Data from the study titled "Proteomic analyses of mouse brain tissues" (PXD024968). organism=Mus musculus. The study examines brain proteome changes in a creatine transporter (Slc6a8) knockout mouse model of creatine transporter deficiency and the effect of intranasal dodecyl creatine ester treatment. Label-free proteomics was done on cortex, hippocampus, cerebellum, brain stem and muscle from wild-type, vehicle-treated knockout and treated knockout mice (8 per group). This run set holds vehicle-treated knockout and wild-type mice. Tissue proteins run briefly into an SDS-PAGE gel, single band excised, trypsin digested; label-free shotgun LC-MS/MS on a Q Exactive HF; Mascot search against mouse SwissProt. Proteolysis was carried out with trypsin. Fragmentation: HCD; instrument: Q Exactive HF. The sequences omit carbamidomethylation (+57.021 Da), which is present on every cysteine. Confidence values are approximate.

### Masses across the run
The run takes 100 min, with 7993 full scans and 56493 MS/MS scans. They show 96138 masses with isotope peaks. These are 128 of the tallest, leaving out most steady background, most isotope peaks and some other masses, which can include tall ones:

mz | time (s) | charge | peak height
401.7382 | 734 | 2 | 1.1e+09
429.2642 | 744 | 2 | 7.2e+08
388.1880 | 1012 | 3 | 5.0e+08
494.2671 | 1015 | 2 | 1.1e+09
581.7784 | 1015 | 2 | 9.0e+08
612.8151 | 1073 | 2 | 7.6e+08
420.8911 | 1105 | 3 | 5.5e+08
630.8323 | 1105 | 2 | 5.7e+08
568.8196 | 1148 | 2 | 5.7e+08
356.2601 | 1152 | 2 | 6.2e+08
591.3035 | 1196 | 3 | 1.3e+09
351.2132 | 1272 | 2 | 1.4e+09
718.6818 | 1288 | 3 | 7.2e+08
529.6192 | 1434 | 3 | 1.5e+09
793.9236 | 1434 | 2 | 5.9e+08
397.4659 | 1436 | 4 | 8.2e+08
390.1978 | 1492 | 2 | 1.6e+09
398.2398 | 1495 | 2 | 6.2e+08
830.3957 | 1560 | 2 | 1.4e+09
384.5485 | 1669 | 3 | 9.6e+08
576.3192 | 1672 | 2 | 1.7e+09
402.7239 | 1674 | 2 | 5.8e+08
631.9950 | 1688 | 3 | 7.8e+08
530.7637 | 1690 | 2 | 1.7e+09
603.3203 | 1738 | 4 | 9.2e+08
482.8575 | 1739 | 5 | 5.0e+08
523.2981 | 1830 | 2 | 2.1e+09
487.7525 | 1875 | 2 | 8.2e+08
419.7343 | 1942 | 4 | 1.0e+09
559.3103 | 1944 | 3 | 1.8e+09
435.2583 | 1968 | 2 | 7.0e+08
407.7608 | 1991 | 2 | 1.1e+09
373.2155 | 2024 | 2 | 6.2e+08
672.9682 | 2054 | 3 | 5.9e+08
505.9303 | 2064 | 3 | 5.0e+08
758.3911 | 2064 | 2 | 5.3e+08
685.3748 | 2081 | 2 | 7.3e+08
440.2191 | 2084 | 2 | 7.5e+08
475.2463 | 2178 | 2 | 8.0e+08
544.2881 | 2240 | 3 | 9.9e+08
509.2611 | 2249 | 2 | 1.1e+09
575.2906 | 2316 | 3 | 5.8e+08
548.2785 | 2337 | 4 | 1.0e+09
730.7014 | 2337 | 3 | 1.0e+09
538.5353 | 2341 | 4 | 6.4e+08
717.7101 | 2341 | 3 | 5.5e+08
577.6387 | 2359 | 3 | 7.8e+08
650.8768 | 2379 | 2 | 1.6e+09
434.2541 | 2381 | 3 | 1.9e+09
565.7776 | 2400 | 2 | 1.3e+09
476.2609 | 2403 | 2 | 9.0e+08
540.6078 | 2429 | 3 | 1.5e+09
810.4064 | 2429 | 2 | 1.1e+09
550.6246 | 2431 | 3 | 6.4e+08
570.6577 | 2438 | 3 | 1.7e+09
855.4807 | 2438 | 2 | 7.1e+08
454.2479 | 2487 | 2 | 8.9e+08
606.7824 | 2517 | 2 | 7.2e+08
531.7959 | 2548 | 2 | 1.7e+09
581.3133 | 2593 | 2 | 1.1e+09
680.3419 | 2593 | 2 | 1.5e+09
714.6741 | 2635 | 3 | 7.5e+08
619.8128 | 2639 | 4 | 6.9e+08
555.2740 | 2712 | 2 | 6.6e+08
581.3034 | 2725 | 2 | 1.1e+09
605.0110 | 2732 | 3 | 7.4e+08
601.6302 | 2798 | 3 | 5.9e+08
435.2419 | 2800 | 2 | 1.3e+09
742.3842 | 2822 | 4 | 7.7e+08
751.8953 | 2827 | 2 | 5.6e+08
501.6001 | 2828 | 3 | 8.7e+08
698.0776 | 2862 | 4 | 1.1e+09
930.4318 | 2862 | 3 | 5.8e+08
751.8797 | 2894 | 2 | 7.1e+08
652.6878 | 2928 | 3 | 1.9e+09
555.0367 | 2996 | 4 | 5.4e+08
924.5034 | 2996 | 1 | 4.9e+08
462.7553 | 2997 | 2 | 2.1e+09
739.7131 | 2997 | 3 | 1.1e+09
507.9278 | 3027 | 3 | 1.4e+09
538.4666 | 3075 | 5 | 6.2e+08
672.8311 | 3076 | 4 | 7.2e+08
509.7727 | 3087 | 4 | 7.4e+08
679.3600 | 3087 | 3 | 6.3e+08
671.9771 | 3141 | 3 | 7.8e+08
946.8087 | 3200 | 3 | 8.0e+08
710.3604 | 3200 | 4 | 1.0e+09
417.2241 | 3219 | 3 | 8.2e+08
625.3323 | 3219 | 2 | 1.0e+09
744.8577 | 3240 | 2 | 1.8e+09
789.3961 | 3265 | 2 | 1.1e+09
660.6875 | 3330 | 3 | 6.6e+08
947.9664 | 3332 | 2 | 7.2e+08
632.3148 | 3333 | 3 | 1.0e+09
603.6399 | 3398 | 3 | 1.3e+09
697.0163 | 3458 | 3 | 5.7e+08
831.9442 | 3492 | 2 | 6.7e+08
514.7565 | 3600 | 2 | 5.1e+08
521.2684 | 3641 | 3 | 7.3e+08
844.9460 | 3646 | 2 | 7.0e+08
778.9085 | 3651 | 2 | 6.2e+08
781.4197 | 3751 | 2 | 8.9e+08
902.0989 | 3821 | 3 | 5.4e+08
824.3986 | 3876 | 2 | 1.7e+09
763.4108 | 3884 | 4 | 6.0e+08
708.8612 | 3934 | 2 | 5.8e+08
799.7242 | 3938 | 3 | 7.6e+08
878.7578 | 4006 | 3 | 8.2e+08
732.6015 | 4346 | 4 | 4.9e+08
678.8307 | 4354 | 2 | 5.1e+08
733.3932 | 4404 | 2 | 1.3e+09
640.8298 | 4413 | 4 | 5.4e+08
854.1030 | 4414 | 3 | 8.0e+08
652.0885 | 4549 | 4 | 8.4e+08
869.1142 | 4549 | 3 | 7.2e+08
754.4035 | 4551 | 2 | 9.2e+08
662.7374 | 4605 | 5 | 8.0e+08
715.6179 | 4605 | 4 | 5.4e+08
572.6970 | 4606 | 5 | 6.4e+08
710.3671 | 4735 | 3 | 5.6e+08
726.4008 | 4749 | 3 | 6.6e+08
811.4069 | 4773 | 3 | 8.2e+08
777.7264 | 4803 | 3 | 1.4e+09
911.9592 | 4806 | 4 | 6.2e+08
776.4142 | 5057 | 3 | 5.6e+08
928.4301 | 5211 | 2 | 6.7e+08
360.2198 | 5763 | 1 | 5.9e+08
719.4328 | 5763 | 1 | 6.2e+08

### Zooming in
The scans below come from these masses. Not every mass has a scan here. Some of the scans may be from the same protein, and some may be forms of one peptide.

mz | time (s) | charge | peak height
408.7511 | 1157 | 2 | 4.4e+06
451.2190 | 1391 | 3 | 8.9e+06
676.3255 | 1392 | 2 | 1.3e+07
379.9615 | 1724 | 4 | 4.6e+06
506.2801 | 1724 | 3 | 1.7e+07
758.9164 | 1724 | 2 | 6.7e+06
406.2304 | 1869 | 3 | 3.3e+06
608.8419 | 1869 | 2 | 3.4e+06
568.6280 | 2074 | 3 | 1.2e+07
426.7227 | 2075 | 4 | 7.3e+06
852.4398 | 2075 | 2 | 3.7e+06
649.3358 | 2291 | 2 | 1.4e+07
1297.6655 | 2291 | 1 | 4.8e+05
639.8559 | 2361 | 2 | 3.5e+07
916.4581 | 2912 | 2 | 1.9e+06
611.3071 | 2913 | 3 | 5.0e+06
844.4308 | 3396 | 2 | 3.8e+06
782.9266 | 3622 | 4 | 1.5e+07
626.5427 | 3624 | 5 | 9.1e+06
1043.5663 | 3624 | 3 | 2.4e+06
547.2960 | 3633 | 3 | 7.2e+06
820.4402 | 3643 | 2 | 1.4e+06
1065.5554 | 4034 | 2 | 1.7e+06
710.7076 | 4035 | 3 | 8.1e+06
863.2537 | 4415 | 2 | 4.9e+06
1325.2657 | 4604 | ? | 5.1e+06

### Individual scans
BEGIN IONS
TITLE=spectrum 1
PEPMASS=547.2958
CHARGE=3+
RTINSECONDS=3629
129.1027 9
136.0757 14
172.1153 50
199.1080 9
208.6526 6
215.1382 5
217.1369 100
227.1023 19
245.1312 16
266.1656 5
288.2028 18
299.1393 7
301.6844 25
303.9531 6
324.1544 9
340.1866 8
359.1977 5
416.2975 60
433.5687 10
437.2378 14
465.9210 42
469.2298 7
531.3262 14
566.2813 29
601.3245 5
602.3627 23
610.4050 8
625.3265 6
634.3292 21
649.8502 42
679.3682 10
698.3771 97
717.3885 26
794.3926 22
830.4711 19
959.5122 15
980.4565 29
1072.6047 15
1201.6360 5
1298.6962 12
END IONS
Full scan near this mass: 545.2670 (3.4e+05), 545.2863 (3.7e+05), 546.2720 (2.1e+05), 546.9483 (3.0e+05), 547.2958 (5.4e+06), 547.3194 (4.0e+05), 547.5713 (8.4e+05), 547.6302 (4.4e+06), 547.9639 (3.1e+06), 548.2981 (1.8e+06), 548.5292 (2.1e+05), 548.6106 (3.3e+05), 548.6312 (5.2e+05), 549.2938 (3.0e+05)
Top candidate: MLPPEIELDADLRK
Match confidence: firm
Protein: Titin (Ttn, A2ASS6)
Labelled peaks: {"217.1369": "a2", "698.3771": "y12^2", "416.2975": "y3", "649.8502": "y11^2", "465.9210": "y12^3", "566.2813": "int PPEIE", "717.3885": "y6", "301.6844": "y5^2", "602.3627": "y5", "227.1023": "int PE", "830.4711": "y7", "245.1312": "b2", "1072.6047": "y9", "959.5122": "y8", "531.3262": "y4", "437.2378": "int LPPE", "1298.6962": "y11", "679.3682": "int PPEIEL", "433.5687": "y11^3", "129.1027": "y1-H2O", "199.1080": "int PE-CO", "324.1544": "int PPE", "340.1866": "int PEI", "469.2298": "int PEIE", "208.6526": "y3^2", "1201.6360": "y10", "601.3245": "y10^2", "266.1656": "y4^2", "359.1977": "y6^2"}

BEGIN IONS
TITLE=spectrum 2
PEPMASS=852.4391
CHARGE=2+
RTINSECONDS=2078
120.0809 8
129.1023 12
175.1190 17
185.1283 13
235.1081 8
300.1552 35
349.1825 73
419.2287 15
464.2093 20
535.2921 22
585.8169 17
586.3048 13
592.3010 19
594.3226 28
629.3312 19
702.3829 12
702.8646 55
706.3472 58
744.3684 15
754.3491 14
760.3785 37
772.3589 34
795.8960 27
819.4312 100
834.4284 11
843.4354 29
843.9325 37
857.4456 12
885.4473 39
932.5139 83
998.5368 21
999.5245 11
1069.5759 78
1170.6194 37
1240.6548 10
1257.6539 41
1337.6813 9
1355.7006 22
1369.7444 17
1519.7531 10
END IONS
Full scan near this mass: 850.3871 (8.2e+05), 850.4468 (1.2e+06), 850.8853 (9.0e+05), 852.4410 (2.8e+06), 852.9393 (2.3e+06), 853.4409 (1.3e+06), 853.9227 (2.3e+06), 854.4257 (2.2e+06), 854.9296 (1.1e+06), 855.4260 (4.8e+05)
Top candidate: IADFSTHLINKDSSR
Match confidence: firm
Protein: Titin (Ttn, A2ASS6)
Labelled peaks: {"819.4312": "y7", "932.5139": "y8", "1069.5759": "y9", "349.1825": "y3", "706.3472": "y6", "702.8646": "y12^2", "1257.6539": "y11", "885.4473": "b8", "843.9325": "p-NH3^2", "1170.6194": "y10", "760.3785": "y13^2", "300.1552": "b3", "772.3589": "b7", "843.4354": "p-H2O^2", "795.8960": "y14^2", "535.2921": "y9^2", "1355.7006": "b12", "998.5368": "b9", "464.2093": "y4", "629.3312": "y11^2", "592.3010": "y5", "585.8169": "y10^2", "175.1190": "y1", "744.3684": "a7", "754.3491": "b7-H2O", "185.1283": "b2", "857.4456": "a8", "1519.7531": "y13", "1337.6813": "b12-H2O", "235.1081": "int FS", "120.0809": "immonium F"}

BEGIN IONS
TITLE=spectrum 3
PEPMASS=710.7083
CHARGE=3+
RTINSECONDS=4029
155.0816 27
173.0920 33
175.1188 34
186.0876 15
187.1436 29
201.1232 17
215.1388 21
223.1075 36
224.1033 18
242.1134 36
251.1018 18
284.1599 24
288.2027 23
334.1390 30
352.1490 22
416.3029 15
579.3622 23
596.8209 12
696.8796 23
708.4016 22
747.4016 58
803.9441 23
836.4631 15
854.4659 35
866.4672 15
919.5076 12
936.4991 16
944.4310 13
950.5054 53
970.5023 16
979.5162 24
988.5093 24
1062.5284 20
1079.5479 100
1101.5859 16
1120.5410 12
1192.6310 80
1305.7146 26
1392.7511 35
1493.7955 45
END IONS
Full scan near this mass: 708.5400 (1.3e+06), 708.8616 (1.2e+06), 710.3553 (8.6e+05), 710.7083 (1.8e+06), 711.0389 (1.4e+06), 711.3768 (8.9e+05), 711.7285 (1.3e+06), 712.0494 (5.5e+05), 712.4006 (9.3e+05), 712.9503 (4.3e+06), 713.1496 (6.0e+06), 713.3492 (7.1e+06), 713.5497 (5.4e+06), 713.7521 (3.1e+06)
Top candidate: ATSYTITSLIENQEYKIR
Match confidence: firm
Protein: Titin (Ttn, A2ASS6)
Labelled peaks: {"1079.5479": "y8", "1192.6310": "y9", "747.4016": "y12^2", "950.5054": "y7", "1493.7955": "y12", "223.1075": "int SY-CO", "242.1134": "b3-H2O", "1392.7511": "y11", "854.4659": "y14^2", "175.1188": "y1", "173.0920": "b2", "334.1390": "int TSY-H2O", "187.1436": "int TI-CO", "155.0816": "b2-H2O", "1305.7146": "y10", "979.5162": "y16^2", "803.9441": "y13^2", "696.8796": "y11^2", "288.2027": "y2", "579.3622": "y4", "708.4016": "y5", "352.1490": "int TSY", "215.1388": "int TI", "1062.5284": "y8-NH3", "251.1018": "int SY", "201.1232": "int SL", "970.5023": "y16-H2O^2", "836.4631": "y6", "596.8209": "y9^2"}

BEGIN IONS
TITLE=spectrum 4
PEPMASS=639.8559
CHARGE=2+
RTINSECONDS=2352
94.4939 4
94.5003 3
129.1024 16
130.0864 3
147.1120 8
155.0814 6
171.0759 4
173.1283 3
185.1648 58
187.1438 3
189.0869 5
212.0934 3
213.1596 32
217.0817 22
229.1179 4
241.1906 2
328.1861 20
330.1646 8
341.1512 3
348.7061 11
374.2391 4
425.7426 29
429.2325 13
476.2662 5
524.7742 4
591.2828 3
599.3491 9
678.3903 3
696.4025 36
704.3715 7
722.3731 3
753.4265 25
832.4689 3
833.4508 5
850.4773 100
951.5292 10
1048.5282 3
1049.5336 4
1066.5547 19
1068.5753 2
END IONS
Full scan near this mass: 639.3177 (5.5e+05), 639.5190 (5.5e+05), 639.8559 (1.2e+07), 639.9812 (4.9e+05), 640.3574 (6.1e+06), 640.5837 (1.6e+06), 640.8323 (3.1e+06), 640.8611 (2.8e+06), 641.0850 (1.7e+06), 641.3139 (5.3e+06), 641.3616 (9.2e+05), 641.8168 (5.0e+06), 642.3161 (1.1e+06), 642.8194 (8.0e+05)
Top candidate: VLDTPGPPQNLK
Match confidence: firm
Protein: Titin (Ttn, A2ASS6)
Labelled peaks: {"850.4773": "y8", "185.1648": "a2", "696.4025": "y6", "213.1596": "b2", "425.7426": "y8^2", "753.4265": "y7", "217.0817": "int DT", "328.1861": "b3", "1066.5547": "y10", "129.1024": "y1-H2O", "429.2325": "b4", "348.7061": "y6^2", "951.5292": "y9", "599.3491": "y5", "330.1646": "int LDT", "147.1120": "y1", "155.0814": "int PG", "833.4508": "y8-NH3", "476.2662": "y9^2", "189.0869": "int DT-CO", "524.7742": "y10-H2O^2", "229.1179": "int LD", "1049.5336": "y10-NH3", "374.2391": "y3", "130.0864": "y1-NH3"}

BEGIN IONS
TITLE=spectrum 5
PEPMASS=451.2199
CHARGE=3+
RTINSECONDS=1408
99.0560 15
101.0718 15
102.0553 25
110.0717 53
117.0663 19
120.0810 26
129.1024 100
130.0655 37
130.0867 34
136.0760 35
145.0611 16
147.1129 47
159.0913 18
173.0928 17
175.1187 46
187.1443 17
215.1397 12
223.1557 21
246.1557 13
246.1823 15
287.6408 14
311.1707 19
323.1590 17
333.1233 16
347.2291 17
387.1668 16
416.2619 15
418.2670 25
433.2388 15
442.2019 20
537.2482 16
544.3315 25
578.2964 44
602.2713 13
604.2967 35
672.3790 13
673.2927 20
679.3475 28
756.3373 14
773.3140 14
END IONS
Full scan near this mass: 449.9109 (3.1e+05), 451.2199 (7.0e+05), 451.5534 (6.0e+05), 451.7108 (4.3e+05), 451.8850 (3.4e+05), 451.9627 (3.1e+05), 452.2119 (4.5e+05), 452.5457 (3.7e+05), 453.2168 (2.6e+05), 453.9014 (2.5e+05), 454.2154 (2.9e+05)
Top candidate: GSDRWATCATVK
Match confidence: firm
Protein: Titin (Ttn, A2ASS6)
Labelled peaks: {"129.1024": "y1-H2O", "147.1129": "y1", "578.2964": "y5", "604.2967": "y10^2", "130.0867": "y1-NH3", "679.3475": "y6", "418.2670": "y4", "117.0663": "a2", "159.0913": "immonium W", "347.2291": "y3", "333.1233": "int ATC", "145.0611": "b2", "246.1823": "y2", "756.3373": "b7-H2O", "602.2713": "b5"}

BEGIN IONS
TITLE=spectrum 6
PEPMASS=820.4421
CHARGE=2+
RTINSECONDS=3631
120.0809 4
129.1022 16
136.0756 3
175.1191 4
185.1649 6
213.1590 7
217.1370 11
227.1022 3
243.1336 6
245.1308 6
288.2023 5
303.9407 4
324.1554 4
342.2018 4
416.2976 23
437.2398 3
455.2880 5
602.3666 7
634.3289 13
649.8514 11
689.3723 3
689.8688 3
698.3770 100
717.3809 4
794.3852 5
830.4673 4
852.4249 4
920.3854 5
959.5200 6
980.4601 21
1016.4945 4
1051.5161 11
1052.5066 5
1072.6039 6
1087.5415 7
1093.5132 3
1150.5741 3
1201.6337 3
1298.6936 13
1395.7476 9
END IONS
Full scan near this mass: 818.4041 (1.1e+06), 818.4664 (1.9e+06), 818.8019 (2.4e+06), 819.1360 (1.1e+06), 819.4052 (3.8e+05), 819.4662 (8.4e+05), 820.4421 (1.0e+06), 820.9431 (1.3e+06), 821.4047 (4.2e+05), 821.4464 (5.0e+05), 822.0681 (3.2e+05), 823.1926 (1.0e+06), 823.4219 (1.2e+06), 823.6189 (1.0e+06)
Same neutral mass as scan 1, at another charge and at about the same time. Recurring here: that scan's y6, y7, y8, y9, y10, y11, y11^2 and y12^2.
Top candidate: MLPPEIELDADLRK
Match confidence: firm
Protein: Titin (Ttn, A2ASS6)
Labelled peaks: {"698.3770": "y12^2", "416.2976": "y3", "129.1022": "y1-H2O", "1298.6936": "y11", "217.1370": "a2", "649.8514": "y11^2", "1395.7476": "y12", "602.3666": "y5", "245.1308": "b2", "1072.6039": "y9", "959.5200": "y8", "243.1336": "int EI", "324.1554": "int PPE", "830.4673": "y7", "717.3809": "y6", "689.8688": "y12-NH3^2", "1201.6337": "y10", "689.3723": "y12-H2O^2", "437.2398": "int LPPE", "227.1022": "int PE"}

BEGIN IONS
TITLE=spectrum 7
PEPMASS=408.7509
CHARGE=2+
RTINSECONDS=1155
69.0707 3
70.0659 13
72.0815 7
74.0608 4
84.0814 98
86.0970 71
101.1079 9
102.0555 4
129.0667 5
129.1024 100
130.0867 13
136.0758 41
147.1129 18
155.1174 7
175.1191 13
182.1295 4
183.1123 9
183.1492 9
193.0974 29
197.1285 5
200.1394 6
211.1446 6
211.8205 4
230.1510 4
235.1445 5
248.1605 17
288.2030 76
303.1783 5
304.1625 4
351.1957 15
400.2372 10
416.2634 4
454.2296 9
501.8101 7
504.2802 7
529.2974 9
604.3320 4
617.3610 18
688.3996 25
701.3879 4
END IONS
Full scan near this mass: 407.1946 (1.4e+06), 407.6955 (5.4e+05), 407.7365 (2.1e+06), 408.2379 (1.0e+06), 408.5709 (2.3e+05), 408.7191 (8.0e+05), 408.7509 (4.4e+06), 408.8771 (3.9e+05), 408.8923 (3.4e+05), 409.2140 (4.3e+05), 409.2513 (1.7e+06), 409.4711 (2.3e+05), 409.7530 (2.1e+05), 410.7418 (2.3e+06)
Top candidate: KALTDLR
Match confidence: good
Protein: Titin (Ttn, A2ASS6)
Labelled peaks: {"84.0814": "immonium K-NH3", "288.2030": "y2", "86.0970": "immonium L/I", "688.3996": "y6", "617.3610": "y5", "175.1191": "y1", "400.2372": "p-NH3^2", "183.1123": "b2-NH3", "101.1079": "a1", "529.2974": "b5", "504.2802": "y4", "200.1394": "b2", "74.0608": "immonium T", "182.1295": "b2-H2O"}

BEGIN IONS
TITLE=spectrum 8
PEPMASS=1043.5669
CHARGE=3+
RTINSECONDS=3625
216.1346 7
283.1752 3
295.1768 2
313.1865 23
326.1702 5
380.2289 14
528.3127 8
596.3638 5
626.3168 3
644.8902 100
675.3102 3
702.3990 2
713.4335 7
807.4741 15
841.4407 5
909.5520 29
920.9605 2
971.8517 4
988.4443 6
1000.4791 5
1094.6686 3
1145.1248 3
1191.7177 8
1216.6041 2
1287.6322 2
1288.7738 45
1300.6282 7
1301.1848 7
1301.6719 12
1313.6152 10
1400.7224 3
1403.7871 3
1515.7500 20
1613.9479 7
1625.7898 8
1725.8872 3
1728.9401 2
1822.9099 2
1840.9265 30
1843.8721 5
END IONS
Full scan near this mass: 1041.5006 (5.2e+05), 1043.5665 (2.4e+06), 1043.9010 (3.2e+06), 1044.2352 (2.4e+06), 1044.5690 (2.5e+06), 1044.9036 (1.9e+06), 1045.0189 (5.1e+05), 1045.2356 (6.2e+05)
Top candidate: SKPSKPSEPMFALDPIDPPGKPVPLNITR
Match confidence: firm
Protein: Titin (Ttn, A2ASS6)
Labelled peaks: {"644.8902": "y12^2", "1288.7738": "y12", "1840.9265": "b17", "909.5520": "y8", "313.1865": "b3", "1515.7500": "b14", "807.4741": "y15^2", "380.2289": "int PPGK", "1191.7177": "y11", "528.3127": "b5", "216.1346": "b2", "1301.1848": "y24^2", "1613.9479": "y15", "713.4335": "y6", "596.3638": "y11^2", "841.4407": "b8", "326.1702": "int LDP", "971.8517": "y27^3", "626.3168": "int PSKPSE", "283.1752": "int PGK", "1403.7871": "y13", "1400.7224": "b13", "1725.8872": "b16", "1094.6686": "y10", "920.9605": "b17^2", "702.3990": "y13^2", "295.1768": "b3-H2O", "1287.6322": "b12", "1216.6041": "b11", "1822.9099": "b17-H2O"}

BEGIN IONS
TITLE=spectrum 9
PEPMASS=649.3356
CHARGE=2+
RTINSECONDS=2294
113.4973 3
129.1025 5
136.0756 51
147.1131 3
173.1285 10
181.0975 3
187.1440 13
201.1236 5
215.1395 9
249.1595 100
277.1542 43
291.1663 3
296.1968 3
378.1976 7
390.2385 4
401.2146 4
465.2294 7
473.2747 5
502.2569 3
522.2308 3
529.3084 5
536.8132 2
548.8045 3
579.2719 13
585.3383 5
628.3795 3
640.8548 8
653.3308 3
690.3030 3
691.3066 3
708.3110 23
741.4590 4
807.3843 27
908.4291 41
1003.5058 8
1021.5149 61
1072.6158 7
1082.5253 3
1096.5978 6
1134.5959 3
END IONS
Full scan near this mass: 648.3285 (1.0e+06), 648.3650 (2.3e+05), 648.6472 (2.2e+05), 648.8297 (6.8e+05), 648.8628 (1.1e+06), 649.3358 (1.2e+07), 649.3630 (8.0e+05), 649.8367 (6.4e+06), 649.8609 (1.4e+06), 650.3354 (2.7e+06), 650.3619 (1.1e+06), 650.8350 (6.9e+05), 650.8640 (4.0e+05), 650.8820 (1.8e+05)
Top candidate: YILTVENSSGSK
Match confidence: firm
Protein: Titin (Ttn, A2ASS6)
Labelled peaks: {"249.1595": "a2", "1021.5149": "y10", "136.0756": "immonium Y", "277.1542": "b2", "908.4291": "y9", "807.3843": "y8", "708.3110": "y7", "579.2719": "y6", "187.1440": "int LT-CO", "173.1285": "int TV-CO", "215.1395": "int LT", "1003.5058": "y10-H2O", "378.1976": "y4", "465.2294": "y5", "129.1025": "y1-H2O", "473.2747": "b4-H2O", "201.1236": "int TV", "390.2385": "b3", "291.1663": "y3", "502.2569": "y10-H2O^2", "690.3030": "y7-H2O", "147.1131": "y1", "1134.5959": "y11"}

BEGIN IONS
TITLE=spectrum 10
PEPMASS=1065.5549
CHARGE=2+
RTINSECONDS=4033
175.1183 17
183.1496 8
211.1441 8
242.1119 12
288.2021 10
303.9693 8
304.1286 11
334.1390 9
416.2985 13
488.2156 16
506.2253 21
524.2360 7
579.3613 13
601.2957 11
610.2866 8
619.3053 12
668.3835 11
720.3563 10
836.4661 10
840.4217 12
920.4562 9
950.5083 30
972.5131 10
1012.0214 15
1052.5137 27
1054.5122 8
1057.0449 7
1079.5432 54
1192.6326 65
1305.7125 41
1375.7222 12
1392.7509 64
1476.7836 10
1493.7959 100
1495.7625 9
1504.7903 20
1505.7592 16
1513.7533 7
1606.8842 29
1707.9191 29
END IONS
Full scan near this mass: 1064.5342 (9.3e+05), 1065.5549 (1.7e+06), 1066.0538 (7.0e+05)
The same neutral mass as scan 3, in a different charge state and at about the same time. Recurring here: scan 3's y4, y6, y7, y8, y9, y10, y11 and y12.
Top candidate: ATSYTITSLIENQEYKIR
Match confidence: firm
Protein: Titin (Ttn, A2ASS6)
Labelled peaks: {"1493.7959": "y12", "1192.6326": "y9", "1392.7509": "y11", "1079.5432": "y8", "1305.7125": "y10", "950.5083": "y7", "1606.8842": "y13", "1707.9191": "y14", "506.2253": "b5-H2O", "175.1183": "y1", "579.3613": "y4", "416.2985": "y3", "619.3053": "b6-H2O", "242.1119": "b3-H2O", "1375.7222": "y11-NH3", "288.2021": "y2", "1476.7836": "y12-NH3", "720.3563": "b7-H2O", "836.4661": "y6", "1057.0449": "p-NH3^2", "524.2360": "b5"}

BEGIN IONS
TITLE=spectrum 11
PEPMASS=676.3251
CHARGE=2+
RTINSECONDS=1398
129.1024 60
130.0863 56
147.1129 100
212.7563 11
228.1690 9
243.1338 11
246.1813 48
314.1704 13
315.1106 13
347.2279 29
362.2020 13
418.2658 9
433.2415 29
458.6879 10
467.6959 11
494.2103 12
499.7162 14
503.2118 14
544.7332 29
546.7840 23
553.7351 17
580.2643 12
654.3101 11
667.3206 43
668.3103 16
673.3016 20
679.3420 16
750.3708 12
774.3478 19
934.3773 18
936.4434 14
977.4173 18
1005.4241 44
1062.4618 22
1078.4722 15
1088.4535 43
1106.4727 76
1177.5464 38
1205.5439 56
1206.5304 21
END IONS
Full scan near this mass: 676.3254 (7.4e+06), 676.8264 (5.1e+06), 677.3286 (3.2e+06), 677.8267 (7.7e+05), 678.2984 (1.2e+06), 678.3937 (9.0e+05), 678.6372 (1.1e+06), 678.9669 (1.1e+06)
The same neutral mass as scan 5, in a different charge state and at about the same time. Shared peaks include that scan's y1, y2, y3, y4 and y6.
Top candidate: GSDRWATCATVK
Match confidence: firm
Protein: Titin (Ttn, A2ASS6)
Labelled peaks: {"147.1129": "y1", "1106.4727": "b10", "129.1024": "y1-H2O", "130.0863": "y1-NH3", "1205.5439": "b11", "246.1813": "y2", "1005.4241": "b9", "1088.4535": "b10-H2O", "667.3206": "p-H2O^2", "1177.5464": "a11", "347.2279": "y3", "544.7332": "b10-H2O^2", "546.7840": "y9^2", "673.3016": "b6", "774.3478": "b7", "934.3773": "b8", "977.4173": "a9", "553.7351": "b10^2", "679.3420": "y6", "1078.4722": "a10", "503.2118": "b9^2", "936.4434": "y8", "494.2103": "b9-H2O^2", "750.3708": "y7", "467.6959": "b8^2", "458.6879": "b8-H2O^2", "228.1690": "y2-H2O", "418.2658": "y4"}

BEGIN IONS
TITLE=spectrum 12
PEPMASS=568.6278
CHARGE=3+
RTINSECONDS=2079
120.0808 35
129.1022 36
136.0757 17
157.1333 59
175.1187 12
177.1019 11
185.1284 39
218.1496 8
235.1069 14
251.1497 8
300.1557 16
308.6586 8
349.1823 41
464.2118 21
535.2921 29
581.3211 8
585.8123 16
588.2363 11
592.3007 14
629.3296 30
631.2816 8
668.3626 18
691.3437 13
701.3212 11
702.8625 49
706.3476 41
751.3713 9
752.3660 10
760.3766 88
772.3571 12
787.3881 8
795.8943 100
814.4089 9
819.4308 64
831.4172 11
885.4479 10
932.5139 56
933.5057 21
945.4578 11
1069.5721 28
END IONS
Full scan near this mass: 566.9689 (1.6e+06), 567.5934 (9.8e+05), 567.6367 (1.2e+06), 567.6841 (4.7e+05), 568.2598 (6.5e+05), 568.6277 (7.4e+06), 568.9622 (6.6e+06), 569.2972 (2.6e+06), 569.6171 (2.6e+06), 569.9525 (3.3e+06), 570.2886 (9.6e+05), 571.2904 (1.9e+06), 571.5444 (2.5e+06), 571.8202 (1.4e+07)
The same neutral mass as scan 2, in a different charge state and at about the same time. The peaks in common include scan 2's y8, y9, y9^2, y10^2, y11^2, y12^2, y13^2 and y14^2.
Top candidate: IADFSTHLINKDSSR
Match confidence: firm
Protein: Titin (Ttn, A2ASS6)
Labelled peaks: {"795.8943": "y14^2", "760.3766": "y13^2", "819.4308": "y7", "157.1333": "a2", "932.5139": "y8", "702.8625": "y12^2", "349.1823": "y3", "706.3476": "y6", "185.1284": "b2", "120.0808": "immonium F", "629.3296": "y11^2", "535.2921": "y9^2", "1069.5721": "y9", "464.2118": "y4", "300.1557": "b3", "585.8123": "y10^2", "592.3007": "y5", "235.1069": "int FS", "772.3571": "b7", "175.1187": "y1", "885.4479": "b8", "751.3713": "y13-H2O^2", "787.3881": "y14-NH3^2", "251.1497": "int HL"}

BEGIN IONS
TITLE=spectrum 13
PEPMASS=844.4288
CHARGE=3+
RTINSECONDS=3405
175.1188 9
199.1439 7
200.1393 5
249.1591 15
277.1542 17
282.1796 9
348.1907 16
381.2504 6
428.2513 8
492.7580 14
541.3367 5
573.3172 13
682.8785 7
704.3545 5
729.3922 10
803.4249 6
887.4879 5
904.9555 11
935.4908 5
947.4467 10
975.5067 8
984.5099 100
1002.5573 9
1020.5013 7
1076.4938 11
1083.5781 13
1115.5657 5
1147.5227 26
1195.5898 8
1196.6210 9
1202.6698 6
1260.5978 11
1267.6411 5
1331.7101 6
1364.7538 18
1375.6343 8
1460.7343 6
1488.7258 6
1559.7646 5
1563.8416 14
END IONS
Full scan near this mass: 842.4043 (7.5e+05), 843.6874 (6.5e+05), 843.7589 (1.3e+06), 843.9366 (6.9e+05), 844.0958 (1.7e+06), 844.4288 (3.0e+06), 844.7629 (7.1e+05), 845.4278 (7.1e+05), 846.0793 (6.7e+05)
Top candidate: IYAMNSEGLGEPALVPGTPKAEER picked at isotope +2
Match confidence: good
Protein: Titin (Ttn, A2ASS6)
Labelled peaks: {"984.5099": "y9", "1364.7538": "y13", "277.1542": "b2", "348.1907": "b3", "249.1591": "a2", "492.7580": "y9^2", "1083.5781": "y10", "729.3922": "y6", "175.1188": "y1", "282.1796": "int PAL", "682.8785": "y13^2", "381.2504": "int PALV", "200.1393": "int KA"}

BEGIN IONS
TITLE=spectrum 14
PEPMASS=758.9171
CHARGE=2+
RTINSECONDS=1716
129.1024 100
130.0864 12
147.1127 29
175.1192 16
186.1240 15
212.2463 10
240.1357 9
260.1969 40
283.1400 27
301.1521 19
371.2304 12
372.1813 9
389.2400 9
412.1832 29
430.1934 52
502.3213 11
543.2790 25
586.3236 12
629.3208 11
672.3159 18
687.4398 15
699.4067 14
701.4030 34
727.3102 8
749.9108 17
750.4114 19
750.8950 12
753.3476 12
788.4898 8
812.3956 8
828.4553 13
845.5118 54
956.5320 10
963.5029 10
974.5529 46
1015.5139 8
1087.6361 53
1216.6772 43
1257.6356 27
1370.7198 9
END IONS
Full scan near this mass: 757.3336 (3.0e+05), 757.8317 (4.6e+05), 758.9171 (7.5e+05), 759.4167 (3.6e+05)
Top candidate: DGKELEGTGKLEIK
Match confidence: firm
Protein: Titin (Ttn, A2ASS6)
Labelled peaks: {"129.1024": "y1-H2O", "845.5118": "y8", "1087.6361": "y10", "430.1934": "b4", "974.5529": "y9", "1216.6772": "y11", "260.1969": "y2", "701.4030": "y13^2", "412.1832": "b4-H2O", "147.1127": "y1", "1257.6356": "b12", "283.1400": "b3-H2O", "543.2790": "b5", "301.1521": "b3", "750.4114": "p-H2O^2+i", "672.3159": "b6", "749.9108": "p-H2O^2", "687.4398": "y6", "186.1240": "int GK", "371.2304": "y3-H2O", "130.0864": "y1-NH3", "629.3208": "b12^2", "502.3213": "y4", "1370.7198": "b13", "389.2400": "y3", "1015.5139": "b10", "788.4898": "y7"}

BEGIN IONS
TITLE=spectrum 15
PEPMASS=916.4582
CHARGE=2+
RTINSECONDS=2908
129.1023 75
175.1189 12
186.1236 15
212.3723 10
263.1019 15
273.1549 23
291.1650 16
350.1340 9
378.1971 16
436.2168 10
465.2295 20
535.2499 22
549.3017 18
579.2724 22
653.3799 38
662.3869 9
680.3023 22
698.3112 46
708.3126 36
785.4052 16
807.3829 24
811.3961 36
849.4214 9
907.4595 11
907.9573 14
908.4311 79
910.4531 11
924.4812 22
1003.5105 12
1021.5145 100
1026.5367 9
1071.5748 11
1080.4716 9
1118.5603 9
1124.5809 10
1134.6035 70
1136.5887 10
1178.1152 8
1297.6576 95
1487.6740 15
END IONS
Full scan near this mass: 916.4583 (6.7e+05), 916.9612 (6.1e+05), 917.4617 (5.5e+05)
Compared with scan 9, this peptide measures about 534.25 Da heavier. Recurring here: that scan's y4, y5, y6, y7, y8, y9, y10 and y11. Shifted by that mass: that scan's b2 to 811.3961 (b7 here), b3 to 924.4812 (b8 here).
Top candidate: FDSGKYILTVENSSGSK
Match confidence: firm
Protein: Titin (Ttn, A2ASS6)
Labelled peaks: {"1021.5145": "y10", "1297.6576": "y12", "908.4311": "y9", "129.1023": "y1-H2O", "1134.6035": "y11", "698.3112": "b6", "811.3961": "b7", "708.3126": "y7", "807.3829": "y8", "273.1549": "y3-H2O", "924.4812": "b8", "579.2724": "y6", "680.3023": "b6-H2O", "535.2499": "b5", "465.2295": "y5", "291.1650": "y3", "378.1971": "y4", "785.4052": "y15^2", "186.1236": "int GK", "263.1019": "b2", "1003.5105": "y10-H2O", "436.2168": "int SGKY", "350.1340": "b3"}

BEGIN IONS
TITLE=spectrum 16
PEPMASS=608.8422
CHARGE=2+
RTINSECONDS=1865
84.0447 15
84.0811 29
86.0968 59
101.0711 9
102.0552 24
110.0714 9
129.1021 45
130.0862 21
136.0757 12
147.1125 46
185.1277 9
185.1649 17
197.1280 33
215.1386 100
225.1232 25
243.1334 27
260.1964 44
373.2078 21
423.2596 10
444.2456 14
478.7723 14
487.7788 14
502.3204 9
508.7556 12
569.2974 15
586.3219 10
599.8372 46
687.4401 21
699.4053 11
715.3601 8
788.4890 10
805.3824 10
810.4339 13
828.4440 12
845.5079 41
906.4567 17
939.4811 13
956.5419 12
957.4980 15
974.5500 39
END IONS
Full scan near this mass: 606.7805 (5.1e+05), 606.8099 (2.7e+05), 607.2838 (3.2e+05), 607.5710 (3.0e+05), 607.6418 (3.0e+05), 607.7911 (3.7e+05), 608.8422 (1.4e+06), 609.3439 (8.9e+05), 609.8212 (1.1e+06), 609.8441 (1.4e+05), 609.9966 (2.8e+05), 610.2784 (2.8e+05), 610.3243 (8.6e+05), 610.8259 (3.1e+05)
Against scan 14, the neutral mass is about 300.15 Da lighter. Recurring here: that scan's y1, y2, y4, y6, y7, y8 and y9. Shifted by that mass: that scan's b5 to 243.1334 (b2 here), b10 to 715.3601 (b7 here).
Top candidate: ELEGTGKLEIK
Match confidence: firm
Protein: Titin (Ttn, A2ASS6)
Labelled peaks: {"215.1386": "a2", "86.0968": "immonium L/I", "599.8372": "p-H2O^2", "147.1125": "y1", "129.1021": "y1-H2O", "260.1964": "y2", "845.5079": "y8", "974.5500": "y9", "84.0811": "immonium K-NH3", "243.1334": "b2", "225.1232": "b2-H2O", "102.0552": "a1", "687.4401": "y6", "130.0862": "y1-NH3", "84.0447": "immonium E-H2O", "478.7723": "y9-H2O^2", "487.7788": "y9^2", "810.4339": "b8-H2O", "939.4811": "b9-H2O", "956.5419": "y9-H2O", "828.4440": "b8", "423.2596": "y8^2", "788.4890": "y7", "502.3204": "y4", "715.3601": "b7"}

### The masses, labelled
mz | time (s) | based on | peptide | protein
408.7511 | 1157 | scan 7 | KALTDLR | Ttn
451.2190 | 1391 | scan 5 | GSDRWATCATVK | Ttn
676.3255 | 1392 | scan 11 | GSDRWATCATVK | Ttn
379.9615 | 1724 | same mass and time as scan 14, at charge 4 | DGKELEGTGKLEIK | Ttn
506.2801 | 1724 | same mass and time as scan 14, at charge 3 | DGKELEGTGKLEIK | Ttn
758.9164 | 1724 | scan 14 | DGKELEGTGKLEIK | Ttn
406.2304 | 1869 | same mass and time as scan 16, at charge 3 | ELEGTGKLEIK | Ttn
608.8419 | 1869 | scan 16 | ELEGTGKLEIK | Ttn
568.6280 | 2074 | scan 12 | IADFSTHLINKDSSR | Ttn
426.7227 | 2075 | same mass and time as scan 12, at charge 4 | IADFSTHLINKDSSR | Ttn
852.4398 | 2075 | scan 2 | IADFSTHLINKDSSR | Ttn
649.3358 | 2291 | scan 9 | YILTVENSSGSK | Ttn
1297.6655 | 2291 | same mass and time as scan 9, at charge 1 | YILTVENSSGSK | Ttn
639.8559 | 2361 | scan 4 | VLDTPGPPQNLK | Ttn
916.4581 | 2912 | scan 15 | FDSGKYILTVENSSGSK | Ttn
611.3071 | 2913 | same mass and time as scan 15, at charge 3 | FDSGKYILTVENSSGSK | Ttn
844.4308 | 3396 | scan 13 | IYAMNSEGLGEPALVPGTPKAEER picked at isotope +2 | Ttn
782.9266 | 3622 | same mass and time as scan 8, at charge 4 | SKPSKPSEPMFALDPIDPPGKPVPLNITR | Ttn
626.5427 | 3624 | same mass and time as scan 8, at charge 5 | SKPSKPSEPMFALDPIDPPGKPVPLNITR | Ttn
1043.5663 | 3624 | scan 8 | SKPSKPSEPMFALDPIDPPGKPVPLNITR | Ttn
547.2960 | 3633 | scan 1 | MLPPEIELDADLRK | Ttn
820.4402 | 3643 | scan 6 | MLPPEIELDADLRK | Ttn
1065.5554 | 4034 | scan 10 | ATSYTITSLIENQEYKIR | Ttn
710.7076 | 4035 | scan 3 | ATSYTITSLIENQEYKIR | Ttn
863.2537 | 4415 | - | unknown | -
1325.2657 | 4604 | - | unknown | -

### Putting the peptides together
- Scans 1, 2, 3, 4, 5, 6, 7, 8, 9, 10, 11, 12, 13, 14, 15 and 16: 12 peptides of Titin (Ttn, A2ASS6). These scans cover residues 23131-23159, 23287-23315, 23496-23502, 23602-23657, 23713-23729, 23737-23748 and 23880-23891 of its 35213 residues.